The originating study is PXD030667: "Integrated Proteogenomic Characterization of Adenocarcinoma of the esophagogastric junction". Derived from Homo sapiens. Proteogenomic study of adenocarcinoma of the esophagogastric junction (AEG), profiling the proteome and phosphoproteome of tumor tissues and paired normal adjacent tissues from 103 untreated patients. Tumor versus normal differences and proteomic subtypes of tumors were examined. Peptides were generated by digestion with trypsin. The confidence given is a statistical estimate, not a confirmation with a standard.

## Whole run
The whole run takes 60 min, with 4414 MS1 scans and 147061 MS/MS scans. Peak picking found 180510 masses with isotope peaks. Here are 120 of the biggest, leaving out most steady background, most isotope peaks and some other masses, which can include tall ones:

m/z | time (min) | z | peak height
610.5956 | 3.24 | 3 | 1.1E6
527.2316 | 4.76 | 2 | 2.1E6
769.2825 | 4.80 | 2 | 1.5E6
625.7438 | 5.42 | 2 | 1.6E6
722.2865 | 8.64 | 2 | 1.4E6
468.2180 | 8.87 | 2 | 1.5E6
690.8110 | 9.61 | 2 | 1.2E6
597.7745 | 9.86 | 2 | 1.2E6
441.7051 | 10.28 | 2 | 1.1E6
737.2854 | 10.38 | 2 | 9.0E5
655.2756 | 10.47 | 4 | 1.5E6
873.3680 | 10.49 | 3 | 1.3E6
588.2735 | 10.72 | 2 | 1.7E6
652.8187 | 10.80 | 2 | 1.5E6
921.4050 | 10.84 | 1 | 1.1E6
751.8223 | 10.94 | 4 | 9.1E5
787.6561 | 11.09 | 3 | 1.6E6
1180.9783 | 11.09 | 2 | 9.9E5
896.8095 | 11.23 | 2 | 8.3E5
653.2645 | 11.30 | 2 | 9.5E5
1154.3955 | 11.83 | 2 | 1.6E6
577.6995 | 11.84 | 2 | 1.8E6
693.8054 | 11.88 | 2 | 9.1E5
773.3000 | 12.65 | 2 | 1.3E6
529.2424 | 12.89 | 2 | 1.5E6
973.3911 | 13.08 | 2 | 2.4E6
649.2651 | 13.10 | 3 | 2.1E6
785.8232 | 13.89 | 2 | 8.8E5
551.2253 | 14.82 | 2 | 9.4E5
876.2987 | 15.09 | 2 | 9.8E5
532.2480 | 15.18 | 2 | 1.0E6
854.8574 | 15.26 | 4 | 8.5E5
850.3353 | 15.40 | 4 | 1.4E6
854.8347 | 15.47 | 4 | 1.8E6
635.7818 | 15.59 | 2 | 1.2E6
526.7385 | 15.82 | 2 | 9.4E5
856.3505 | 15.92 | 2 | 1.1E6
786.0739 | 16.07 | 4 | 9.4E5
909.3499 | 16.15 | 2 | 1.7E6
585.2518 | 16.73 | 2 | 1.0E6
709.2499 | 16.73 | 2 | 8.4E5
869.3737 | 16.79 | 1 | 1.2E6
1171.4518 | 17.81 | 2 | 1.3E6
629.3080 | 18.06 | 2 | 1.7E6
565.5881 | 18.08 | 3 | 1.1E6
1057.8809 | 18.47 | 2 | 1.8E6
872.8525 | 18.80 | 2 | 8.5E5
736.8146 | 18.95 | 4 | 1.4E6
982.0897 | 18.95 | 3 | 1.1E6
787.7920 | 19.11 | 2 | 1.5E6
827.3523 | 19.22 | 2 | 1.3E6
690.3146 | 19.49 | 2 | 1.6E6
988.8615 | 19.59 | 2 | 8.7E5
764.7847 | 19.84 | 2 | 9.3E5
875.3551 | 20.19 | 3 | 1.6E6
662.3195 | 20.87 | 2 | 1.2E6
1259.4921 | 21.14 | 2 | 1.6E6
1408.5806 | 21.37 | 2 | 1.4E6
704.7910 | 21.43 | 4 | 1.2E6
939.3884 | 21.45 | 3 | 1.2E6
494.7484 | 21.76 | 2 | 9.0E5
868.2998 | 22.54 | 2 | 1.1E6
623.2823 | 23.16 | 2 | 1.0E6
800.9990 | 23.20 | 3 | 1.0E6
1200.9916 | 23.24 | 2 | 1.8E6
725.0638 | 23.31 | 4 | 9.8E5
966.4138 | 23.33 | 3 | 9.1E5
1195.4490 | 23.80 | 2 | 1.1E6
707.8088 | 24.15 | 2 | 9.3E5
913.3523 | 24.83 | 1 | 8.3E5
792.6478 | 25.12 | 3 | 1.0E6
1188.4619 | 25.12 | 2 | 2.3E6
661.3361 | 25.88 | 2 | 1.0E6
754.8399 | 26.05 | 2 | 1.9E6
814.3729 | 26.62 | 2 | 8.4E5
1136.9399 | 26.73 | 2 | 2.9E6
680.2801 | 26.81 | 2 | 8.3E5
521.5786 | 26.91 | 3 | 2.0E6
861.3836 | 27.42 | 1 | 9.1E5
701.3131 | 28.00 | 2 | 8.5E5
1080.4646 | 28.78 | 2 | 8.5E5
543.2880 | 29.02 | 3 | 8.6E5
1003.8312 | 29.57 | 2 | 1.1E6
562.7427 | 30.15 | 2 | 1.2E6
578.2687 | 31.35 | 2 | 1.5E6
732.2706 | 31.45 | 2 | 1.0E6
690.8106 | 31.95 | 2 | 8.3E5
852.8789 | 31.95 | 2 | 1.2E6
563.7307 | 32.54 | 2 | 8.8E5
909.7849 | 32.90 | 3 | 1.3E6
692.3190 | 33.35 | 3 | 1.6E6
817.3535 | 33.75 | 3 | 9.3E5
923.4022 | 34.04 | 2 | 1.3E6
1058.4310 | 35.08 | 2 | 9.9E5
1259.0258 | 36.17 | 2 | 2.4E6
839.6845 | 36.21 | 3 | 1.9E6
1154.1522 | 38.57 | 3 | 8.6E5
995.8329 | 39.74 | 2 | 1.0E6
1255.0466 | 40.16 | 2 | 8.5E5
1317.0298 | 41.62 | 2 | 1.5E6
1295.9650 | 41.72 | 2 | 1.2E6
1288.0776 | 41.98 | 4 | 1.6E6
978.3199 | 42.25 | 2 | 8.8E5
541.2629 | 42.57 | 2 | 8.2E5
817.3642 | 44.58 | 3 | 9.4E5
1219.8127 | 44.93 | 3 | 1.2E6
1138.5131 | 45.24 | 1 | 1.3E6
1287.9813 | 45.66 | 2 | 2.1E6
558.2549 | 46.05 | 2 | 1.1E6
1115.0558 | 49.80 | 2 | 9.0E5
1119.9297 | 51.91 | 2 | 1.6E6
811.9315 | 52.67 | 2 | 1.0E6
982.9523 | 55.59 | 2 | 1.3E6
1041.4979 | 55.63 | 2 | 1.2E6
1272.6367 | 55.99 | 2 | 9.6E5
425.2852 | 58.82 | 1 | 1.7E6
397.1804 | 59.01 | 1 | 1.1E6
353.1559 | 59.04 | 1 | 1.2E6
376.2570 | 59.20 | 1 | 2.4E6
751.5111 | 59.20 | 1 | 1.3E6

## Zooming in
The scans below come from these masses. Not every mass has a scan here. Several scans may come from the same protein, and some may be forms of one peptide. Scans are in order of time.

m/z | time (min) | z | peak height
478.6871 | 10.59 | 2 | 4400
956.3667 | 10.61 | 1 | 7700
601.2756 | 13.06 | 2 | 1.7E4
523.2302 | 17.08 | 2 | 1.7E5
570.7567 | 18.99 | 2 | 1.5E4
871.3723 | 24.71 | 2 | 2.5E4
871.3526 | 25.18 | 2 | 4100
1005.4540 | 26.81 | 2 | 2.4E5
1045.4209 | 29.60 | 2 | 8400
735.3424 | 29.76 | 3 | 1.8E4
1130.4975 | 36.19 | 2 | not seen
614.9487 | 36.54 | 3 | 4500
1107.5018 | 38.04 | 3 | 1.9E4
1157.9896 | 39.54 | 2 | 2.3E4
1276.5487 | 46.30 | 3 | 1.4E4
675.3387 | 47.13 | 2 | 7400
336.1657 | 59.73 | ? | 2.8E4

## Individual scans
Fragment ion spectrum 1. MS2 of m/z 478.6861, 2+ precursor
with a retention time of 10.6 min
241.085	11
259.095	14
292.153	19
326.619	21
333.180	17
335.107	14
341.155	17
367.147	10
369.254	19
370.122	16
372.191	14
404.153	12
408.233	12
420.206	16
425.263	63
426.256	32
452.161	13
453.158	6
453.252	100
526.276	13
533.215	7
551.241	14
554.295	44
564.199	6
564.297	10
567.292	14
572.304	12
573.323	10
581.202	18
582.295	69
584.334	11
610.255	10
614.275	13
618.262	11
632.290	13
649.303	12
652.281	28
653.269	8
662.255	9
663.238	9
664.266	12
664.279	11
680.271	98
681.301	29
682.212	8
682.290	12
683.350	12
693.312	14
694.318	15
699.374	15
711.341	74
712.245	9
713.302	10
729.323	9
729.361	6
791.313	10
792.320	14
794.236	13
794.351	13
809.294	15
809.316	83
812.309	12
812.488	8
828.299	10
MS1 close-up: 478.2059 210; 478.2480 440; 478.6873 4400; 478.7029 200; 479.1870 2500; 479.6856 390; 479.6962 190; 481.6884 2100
Possible peptides: {"GARS[Phospho]VEEE": 0.98}
Fragment assignments:
453.252 → b5-98
680.271 → b6
809.316 → b7
711.341 → b7-98
582.295 → b6-98
652.281 → a6
259.095 → y2-18
551.241 → b5
452.161 → b4
828.299 → y6
791.313 → b7-18
662.255 → b6-18
663.238 → b6-17
533.215 → b5-18

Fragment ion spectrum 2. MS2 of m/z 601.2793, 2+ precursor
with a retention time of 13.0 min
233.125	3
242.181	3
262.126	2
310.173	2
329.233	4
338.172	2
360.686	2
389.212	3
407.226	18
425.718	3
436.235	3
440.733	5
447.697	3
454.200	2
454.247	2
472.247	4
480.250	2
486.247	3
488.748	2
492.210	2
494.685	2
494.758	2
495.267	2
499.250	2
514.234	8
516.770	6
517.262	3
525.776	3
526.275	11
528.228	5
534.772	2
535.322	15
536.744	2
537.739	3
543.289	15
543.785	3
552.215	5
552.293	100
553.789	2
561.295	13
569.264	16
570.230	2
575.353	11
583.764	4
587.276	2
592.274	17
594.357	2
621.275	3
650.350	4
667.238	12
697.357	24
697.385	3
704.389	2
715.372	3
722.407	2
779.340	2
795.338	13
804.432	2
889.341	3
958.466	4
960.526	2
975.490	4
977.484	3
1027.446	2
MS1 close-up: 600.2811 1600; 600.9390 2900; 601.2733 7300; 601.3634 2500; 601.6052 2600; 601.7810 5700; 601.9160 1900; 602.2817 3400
Possible peptides: {"RS[Phospho]LDDKPYK": 0.99}
Fragment assignments:
552.293 → prec-98^2+
697.357 → b6-98
407.226 → y3
592.274 → prec-18^2+
569.264 → b5-98
535.322 → y4
795.338 → b6
667.238 → b5
514.234 → y8-18^2+
528.228 → b8^2+
552.215 → b4
650.350 → y5
1027.446 → y8-18
310.173 → y2
454.247 → b4-98

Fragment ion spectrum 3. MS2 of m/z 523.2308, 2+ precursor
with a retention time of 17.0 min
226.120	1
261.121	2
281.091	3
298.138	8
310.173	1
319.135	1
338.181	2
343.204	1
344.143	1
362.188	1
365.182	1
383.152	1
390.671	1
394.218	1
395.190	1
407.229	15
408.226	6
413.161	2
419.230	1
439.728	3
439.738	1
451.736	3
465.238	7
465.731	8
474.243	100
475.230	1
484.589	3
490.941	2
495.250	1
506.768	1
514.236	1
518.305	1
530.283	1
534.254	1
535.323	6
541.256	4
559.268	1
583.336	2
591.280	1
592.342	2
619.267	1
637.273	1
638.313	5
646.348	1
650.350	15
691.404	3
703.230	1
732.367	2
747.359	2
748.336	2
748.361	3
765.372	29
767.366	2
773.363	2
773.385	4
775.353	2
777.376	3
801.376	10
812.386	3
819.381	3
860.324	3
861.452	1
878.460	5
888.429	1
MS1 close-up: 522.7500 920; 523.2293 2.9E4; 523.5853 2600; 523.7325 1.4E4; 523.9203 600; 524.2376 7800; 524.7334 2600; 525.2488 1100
Compared with scan 2, the neutral mass is about 156.10 Da lighter. The peaks in common include scan 2's y2, y3, y4 and y5.
Possible peptides: {"S[Phospho]LDDKPYK": 0.99}
Fragment assignments:
474.243 → prec-98^2+
765.372 → y6
407.229 → y3
650.350 → y5
801.376 → b7-98
298.138 → b3-98
535.323 → y4
878.460 → y7
638.313 → b6-98
541.256 → b5-98
281.091 → b2
748.361 → y6-17
747.359 → y6-18
261.121 → int PY
413.161 → b4-98
310.173 → y2
518.305 → y4-17
861.452 → y7-17
439.738 → y7^2+
344.143 → int LDD
514.236 → prec-18^2+

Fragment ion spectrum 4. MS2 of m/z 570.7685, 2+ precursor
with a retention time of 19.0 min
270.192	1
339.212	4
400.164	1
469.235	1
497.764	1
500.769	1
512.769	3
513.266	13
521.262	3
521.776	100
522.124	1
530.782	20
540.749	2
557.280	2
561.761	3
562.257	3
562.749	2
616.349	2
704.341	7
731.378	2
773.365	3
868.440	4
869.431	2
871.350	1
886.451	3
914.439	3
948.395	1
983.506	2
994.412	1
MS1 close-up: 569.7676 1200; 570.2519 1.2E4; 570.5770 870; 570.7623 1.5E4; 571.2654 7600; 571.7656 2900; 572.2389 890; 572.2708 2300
Possible peptides: {"RIS[Phospho]FSASHR": 0.99}
Fragment assignments:
521.776 → prec-98^2+
704.341 → y6
339.212 → b3-98
868.440 → b8-98
562.257 → prec-17^2+
886.451 → y8-98
561.761 → prec-18^2+
773.365 → y7-98
557.280 → y5
731.378 → b7-98
270.192 → b2
948.395 → b8-18
871.350 → y7

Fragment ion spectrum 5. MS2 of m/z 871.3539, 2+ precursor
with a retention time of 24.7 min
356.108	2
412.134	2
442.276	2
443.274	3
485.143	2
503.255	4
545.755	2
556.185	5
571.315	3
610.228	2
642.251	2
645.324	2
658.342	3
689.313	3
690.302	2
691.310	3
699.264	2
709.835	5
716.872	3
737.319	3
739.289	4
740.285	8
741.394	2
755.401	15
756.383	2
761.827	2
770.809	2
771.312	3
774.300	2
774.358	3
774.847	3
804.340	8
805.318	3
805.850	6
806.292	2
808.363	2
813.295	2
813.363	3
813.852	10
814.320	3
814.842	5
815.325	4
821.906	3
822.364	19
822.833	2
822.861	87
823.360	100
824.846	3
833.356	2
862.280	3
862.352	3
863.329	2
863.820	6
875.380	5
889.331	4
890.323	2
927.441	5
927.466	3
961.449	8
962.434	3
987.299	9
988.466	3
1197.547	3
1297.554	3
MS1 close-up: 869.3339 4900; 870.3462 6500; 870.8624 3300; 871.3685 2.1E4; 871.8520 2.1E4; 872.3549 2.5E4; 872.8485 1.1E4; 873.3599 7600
Possible peptides: {"NSSSAGS[Phospho]GSGDPSEGLPR": 0.50, "NSSSAGSGS[Phospho]GDPSEGLPR": 0.35, "NSSS[Phospho]AGSGSGDPSEGLPR": 0.10}
Fragment assignments, taking the likeliest candidate:
822.364 → prec-98^2+
755.401 → y7
987.299 → b11
927.441 → y9
889.331 → b11-98
571.315 → y5
862.352 → prec-18^2+
1197.547 → y13-98
814.320 → y17^2+
771.312 → y16^2+ 13C
805.318 → y17-18^2+
658.342 → y6
442.276 → y4
770.809 → y16^2+
774.300 → b10-98

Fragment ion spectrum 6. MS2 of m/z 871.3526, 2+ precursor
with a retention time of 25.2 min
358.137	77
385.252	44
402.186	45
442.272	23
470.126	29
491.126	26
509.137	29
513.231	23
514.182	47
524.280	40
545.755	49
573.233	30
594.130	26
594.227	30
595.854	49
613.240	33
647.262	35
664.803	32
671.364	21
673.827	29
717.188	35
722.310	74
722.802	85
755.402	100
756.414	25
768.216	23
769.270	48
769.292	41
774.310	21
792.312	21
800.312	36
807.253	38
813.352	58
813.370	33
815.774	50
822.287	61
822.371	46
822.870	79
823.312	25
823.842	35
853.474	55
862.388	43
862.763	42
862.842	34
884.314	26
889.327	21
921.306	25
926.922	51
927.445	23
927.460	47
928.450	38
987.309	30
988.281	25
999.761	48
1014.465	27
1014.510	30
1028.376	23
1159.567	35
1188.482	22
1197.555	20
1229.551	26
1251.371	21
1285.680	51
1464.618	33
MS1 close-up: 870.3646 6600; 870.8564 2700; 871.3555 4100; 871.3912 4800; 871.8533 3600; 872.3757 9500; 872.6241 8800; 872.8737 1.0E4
Possible peptides: {"NSS[Phospho]SAGSGSGDPSEGLPR": 0.25, "NSSS[Phospho]AGSGSGDPSEGLPR": 0.20, "NSSSAGS[Phospho]GSGDPSEGLPR": 0.20, "NS[Phospho]SSAGSGSGDPSEGLPR": 0.15}
Fragment assignments, taking the likeliest candidate:
755.402 → y7
822.870 → prec-98^2+ 13C
358.137 → b4-98
927.460 → y9
822.371 → prec-98^2+
385.252 → y3
862.842 → prec-17^2+
573.233 → b7-98
987.309 → b11
509.137 → b5-18
1014.465 → y10
442.272 → y4
774.310 → b10-98
889.327 → b11-98
1197.555 → y13-18

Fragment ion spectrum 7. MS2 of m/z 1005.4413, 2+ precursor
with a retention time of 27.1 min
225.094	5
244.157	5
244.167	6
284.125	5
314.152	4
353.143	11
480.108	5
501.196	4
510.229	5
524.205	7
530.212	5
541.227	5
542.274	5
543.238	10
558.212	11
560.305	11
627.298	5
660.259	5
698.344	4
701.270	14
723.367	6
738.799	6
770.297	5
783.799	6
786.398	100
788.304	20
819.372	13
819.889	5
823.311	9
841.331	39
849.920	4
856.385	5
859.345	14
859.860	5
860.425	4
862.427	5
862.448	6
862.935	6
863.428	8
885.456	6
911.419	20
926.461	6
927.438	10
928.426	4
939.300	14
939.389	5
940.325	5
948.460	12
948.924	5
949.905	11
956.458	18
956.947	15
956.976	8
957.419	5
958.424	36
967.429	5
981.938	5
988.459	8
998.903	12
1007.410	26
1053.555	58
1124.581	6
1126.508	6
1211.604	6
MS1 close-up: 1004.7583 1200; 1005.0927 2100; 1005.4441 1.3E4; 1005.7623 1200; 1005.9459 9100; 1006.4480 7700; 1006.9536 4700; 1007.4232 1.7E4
Possible peptides: {"AETSEGS[Phospho]GSAPAVPEASASPK": 0.50, "AETS[Phospho]EGSGSAPAVPEASASPK": 0.20, "AET[Phospho]SEGSGSAPAVPEASASPK": 0.10, "AETSEGSGS[Phospho]APAVPEASASPK": 0.05}
Fragment assignments, taking the likeliest candidate:
786.398 → y8
1053.555 → y11
788.304 → b9-98
956.458 → prec-98^2+
939.300 → b10-18
701.270 → b8-98
859.345 → b10-98
560.305 → y6
543.238 → int PEASAS
244.167 → y2
1126.508 → b13-98
1124.581 → y12
1211.604 → y13
885.456 → y9
284.125 → b3-18

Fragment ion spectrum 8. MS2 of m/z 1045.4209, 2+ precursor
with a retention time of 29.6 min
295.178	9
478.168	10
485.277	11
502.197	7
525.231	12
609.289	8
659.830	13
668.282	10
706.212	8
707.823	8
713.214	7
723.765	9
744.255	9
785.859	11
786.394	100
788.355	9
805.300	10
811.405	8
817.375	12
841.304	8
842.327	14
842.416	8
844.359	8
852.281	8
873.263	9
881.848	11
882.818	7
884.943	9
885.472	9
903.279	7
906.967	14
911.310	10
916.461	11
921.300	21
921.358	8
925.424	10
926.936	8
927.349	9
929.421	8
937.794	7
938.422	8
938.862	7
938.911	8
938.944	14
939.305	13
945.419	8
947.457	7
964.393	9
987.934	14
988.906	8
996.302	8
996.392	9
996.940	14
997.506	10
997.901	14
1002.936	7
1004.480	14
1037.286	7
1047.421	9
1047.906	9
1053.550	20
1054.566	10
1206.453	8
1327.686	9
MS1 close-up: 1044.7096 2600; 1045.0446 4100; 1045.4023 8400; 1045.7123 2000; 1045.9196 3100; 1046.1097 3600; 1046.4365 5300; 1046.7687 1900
Possible peptides: {"AETSEGS[Phospho]GS[Phospho]APAVPEASASPK": 0.25, "AETS[Phospho]EGSGS[Phospho]APAVPEASASPK": 0.15, "AETS[Phospho]EGS[Phospho]GSAPAVPEASASPK": 0.10, "AET[Phospho]SEGSGS[Phospho]APAVPEASASPK": 0.05}
Fragment assignments, taking the likeliest candidate:
786.394 → y8
1053.550 → y11
842.327 → y17-18^2+
939.305 → b10-98
885.472 → y9
1206.453 → b13-98
1037.286 → b10

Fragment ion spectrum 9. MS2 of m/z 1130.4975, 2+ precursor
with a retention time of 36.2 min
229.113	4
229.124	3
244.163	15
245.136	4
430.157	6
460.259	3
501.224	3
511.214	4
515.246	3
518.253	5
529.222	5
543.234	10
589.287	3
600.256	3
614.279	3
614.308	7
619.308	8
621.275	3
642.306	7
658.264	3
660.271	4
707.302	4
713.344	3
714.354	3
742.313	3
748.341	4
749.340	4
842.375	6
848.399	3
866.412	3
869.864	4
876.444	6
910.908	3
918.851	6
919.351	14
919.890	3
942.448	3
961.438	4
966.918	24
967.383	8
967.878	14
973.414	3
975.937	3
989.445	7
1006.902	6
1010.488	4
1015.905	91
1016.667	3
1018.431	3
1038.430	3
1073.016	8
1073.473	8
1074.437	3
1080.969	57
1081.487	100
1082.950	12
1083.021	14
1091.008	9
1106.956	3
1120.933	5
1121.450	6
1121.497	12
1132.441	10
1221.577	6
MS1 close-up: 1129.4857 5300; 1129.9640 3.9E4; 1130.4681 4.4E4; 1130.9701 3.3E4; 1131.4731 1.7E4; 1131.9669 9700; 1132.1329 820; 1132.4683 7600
Possible peptides: {"IAGGDEVAEVS[Phospho]FEKETQENK": 0.90}
Fragment assignments:
1081.487 → prec-98^2+
1121.497 → prec-18^2+
543.234 → b6
619.308 → y5
614.308 → a7
642.306 → b7
989.445 → y18-98^2+
876.444 → y7
842.375 → b9
1221.577 → y10-98
518.253 → y4
1010.488 → b11-98
748.341 → y6
660.271 → y10^2+
501.224 → y4-17
713.344 → b8
1038.430 → y18^2+

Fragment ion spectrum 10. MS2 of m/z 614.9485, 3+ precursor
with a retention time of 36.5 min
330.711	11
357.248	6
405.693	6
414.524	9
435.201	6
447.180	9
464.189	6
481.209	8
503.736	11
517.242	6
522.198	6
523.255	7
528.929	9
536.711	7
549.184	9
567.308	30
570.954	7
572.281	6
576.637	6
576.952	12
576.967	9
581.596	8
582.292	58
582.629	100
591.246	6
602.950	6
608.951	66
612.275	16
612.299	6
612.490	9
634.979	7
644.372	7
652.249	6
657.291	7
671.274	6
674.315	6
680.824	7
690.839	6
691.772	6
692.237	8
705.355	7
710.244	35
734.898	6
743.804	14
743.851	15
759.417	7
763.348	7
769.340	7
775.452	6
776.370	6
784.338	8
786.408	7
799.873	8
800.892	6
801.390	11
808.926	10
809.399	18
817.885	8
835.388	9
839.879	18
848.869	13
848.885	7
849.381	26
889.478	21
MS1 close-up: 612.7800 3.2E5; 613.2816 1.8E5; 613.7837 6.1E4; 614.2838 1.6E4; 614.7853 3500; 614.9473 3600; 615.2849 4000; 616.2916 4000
Possible peptides: {"EEQRS[Phospho]PFNDRFPLK": 0.90}
Fragment assignments:
582.629 → prec-98^3+ 13C
608.951 → prec-18^3+
582.292 → prec-98^3+
710.244 → b5
567.308 → y9^2+
889.478 → y7
839.879 → b13-18^2+
612.275 → b5-98
743.804 → b11^2+
330.711 → y5^2+
528.929 → y12^3+
692.237 → b5-18
799.873 → b13-98^2+
848.885 → b13^2+
357.248 → y3
775.452 → y6

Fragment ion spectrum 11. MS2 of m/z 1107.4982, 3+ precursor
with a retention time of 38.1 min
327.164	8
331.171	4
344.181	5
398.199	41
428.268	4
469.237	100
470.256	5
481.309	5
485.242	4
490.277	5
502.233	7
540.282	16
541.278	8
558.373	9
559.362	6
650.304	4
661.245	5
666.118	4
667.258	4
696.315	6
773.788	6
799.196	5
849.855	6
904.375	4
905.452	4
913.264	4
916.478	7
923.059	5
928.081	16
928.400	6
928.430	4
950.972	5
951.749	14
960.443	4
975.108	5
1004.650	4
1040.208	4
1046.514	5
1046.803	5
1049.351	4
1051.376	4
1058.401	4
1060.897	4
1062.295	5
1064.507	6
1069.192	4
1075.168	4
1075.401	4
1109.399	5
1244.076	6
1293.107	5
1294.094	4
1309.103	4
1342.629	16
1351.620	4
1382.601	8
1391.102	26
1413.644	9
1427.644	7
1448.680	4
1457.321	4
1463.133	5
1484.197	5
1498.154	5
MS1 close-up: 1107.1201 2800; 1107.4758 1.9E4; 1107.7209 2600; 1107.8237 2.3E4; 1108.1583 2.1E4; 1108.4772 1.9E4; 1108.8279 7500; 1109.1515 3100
Possible peptides: {"[Acetyl]-AAAAAAAPSGGGGGGEEERLEEKS[Phospho]EDQDLQGLK": 0.50, "[Acetyl]-AAAAAAAPS[Phospho]GGGGGGEEERLEEKSEDQDLQGLK": 0.10}
Fragment assignments, taking the likeliest candidate:
469.237 → b6
398.199 → b5
1391.102 → y26^2+
540.282 → b7
1382.601 → y26-17^2+
327.164 → b4
916.478 → y8
1484.197 → y30-98^2+
1448.680 → y29-98^2+

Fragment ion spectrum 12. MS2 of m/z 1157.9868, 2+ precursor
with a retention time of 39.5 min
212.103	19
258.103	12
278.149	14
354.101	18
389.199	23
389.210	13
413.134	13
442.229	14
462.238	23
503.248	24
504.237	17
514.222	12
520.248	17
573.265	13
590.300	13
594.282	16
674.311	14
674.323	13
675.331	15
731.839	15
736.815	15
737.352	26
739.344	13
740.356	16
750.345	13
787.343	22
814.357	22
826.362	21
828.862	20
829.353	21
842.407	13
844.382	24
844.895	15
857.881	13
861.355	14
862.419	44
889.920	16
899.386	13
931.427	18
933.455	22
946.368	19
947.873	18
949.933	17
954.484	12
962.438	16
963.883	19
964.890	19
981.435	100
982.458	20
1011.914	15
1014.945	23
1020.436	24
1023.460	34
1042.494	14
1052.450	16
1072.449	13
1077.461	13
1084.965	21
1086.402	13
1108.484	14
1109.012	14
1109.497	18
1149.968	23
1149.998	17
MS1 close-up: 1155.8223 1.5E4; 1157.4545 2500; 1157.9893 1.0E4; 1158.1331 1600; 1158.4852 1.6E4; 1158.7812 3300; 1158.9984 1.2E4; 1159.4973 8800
Possible peptides: unknown

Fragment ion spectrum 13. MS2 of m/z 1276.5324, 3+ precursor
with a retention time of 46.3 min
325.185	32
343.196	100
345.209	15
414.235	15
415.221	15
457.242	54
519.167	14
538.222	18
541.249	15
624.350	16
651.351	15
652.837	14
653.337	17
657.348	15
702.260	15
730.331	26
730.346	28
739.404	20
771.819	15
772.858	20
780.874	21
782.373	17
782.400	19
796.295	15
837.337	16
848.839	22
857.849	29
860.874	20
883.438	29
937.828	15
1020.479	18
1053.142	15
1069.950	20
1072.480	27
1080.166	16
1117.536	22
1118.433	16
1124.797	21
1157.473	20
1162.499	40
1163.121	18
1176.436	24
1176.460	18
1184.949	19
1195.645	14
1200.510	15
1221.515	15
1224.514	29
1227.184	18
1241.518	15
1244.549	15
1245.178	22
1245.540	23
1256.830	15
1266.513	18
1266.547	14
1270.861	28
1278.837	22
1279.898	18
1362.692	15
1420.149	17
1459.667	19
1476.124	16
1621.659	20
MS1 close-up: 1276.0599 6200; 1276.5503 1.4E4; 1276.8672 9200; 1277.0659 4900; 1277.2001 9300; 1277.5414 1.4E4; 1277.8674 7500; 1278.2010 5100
Possible peptides: {"IYHPSC[Carbamidomethyl]YEDYQNTSSFDC[Carbamidomethyl]TPS[Phospho]PSKTPVENPLN": 0.55, "IYHPSC[Carbamidomethyl]YEDYQNTSSFDC[Carbamidomethyl]T[Phospho]PSPSKTPVENPLN": 0.05, "IYHPSC[Carbamidomethyl]YEDYQNTSSFDC[Carbamidomethyl]TPSPS[Phospho]KTPVENPLN": 0.05, "IYHPS[Phospho]C[Carbamidomethyl]YEDYQNTSSFDC[Carbamidomethyl]TPSPSKTPVENPLN": 0.05}
Fragment assignments, taking the likeliest candidate:
343.196 → y3
457.242 → y4
325.185 → y3-18
883.438 → y8
1270.861 → prec-17^3+
730.346 → y13^2+
1176.436 → b19-17^2+
780.874 → y14^2+
1069.950 → y19-18^2+
860.874 → y15^2+
1621.659 → b27^2+
782.400 → y7
1459.667 → y13
1184.949 → b19^2+
414.235 → int PSKT
1241.518 → y22-18^2+
1195.645 → y11

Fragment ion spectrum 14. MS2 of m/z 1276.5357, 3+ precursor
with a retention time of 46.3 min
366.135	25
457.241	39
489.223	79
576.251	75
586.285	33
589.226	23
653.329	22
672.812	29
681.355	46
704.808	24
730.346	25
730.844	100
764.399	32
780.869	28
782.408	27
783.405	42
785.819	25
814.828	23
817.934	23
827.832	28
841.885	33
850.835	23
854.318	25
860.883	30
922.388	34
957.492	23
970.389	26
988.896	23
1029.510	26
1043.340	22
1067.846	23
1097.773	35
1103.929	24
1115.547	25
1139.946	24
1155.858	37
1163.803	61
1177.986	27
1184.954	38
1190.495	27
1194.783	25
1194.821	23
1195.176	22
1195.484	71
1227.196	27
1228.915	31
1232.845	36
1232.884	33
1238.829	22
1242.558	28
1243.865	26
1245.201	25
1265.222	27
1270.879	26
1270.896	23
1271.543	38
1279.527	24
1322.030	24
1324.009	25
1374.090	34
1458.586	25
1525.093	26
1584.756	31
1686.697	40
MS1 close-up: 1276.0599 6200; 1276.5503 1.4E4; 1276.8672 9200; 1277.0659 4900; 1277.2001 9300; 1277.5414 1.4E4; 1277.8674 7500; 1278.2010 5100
Possible peptides: {"IYHPSC[Carbamidomethyl]YEDYQNTSSFDC[Carbamidomethyl]TPS[Phospho]PSKTPVENPLN": 0.20, "IYHPSC[Carbamidomethyl]YEDYQNTSSFDC[Carbamidomethyl]TPSPS[Phospho]KTPVENPLN": 0.20, "IYHPSC[Carbamidomethyl]YEDYQNTSSFDC[Carbamidomethyl]TPSPSKT[Phospho]PVENPLN": 0.20}
Fragment assignments, taking the likeliest candidate:
681.355 → y13-98^2+
457.241 → y4
1184.954 → b19^2+
586.285 → y5
764.399 → y7-18
860.883 → y15^2+
672.812 → y12-18^2+
780.869 → y14^2+
827.832 → b13-17^2+
782.408 → y7
1177.986 → y21-17^2+
1243.865 → prec-98^3+
730.346 → y13^2+
785.819 → b12^2+

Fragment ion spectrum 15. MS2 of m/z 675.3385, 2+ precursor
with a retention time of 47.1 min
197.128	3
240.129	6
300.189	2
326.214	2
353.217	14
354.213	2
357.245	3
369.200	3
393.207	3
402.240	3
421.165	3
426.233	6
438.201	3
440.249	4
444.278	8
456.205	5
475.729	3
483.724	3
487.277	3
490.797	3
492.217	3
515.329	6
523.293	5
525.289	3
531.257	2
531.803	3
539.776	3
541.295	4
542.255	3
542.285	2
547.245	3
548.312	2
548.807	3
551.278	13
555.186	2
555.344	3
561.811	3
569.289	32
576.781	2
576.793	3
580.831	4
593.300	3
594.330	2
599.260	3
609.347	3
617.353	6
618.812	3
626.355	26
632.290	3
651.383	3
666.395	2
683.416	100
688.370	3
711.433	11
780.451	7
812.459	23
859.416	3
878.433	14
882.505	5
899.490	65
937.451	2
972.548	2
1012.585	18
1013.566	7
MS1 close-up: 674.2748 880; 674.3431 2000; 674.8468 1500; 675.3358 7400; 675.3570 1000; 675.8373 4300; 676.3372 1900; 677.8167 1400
Possible peptides: {"GS[Phospho]LLSEPAIQVR": 0.99}
Fragment assignments:
683.416 → y6
899.490 → y8
569.289 → b6-98
626.355 → prec-98^2+
812.459 → y7
353.217 → b4-98
515.329 → y4
440.249 → b5-98
402.240 → y3
666.395 → y6-17

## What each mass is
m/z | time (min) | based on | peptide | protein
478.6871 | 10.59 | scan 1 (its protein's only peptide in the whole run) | GARS[Phospho]VEEE | TMEM109 (rests on one peptide)
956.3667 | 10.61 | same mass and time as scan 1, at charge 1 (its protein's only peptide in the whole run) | GARS[Phospho]VEEE | TMEM109 (rests on one peptide)
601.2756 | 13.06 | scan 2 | RS[Phospho]LDDKPYK | ZNF22
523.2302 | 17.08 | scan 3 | S[Phospho]LDDKPYK | ZNF22
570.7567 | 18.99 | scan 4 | RIS[Phospho]FSASHR | PTS
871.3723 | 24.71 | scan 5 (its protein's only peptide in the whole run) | NSSSAGS[Phospho]GSGDPSEGLPR (site uncertain) | DCAF11 (rests on one peptide)
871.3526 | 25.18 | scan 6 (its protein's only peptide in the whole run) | NSS[Phospho]SAGSGSGDPSEGLPR (site uncertain) | DCAF11 (rests on one peptide)
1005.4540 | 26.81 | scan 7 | AETSEGS[Phospho]GSAPAVPEASASPK (site uncertain) | MECP2 (or a close relative)
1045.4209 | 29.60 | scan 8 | AETSEGS[Phospho]GS[Phospho]APAVPEASASPK (only a guess) | MECP2 (or a close relative), if the peptide is right
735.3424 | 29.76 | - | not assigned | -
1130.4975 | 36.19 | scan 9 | IAGGDEVAEVS[Phospho]FEKETQENK | KIF13B
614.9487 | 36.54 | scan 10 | EEQRS[Phospho]PFNDRFPLK | PCF11
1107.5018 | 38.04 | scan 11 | [Acetyl]-AAAAAAAPSGGGGGGEEERLEEKS[Phospho]EDQDLQGLK (only a guess) | MECP2, if the peptide is right
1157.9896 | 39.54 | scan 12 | not assigned | -
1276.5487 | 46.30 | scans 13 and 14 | IYHPSC[Carbamidomethyl]YEDYQNTSSFDC[Carbamidomethyl]TPS[Phospho]PSKTPVENPLN (uncertain) | PCF11, if the peptide is right
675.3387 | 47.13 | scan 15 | GS[Phospho]LLSEPAIQVR | KIF13B
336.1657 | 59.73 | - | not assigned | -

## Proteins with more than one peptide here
- Scans 2 and 3: 2 peptides of Zinc finger protein 22 (ZNF22, P17026). These scans cover residues 48-56 of its 224 residues.
- Scans 9 and 15: 2 peptides of Kinesin-like protein KIF13B (KIF13B, Q9NQT8). These scans cover residues 731-742 and 848-867 of its 1826 residues.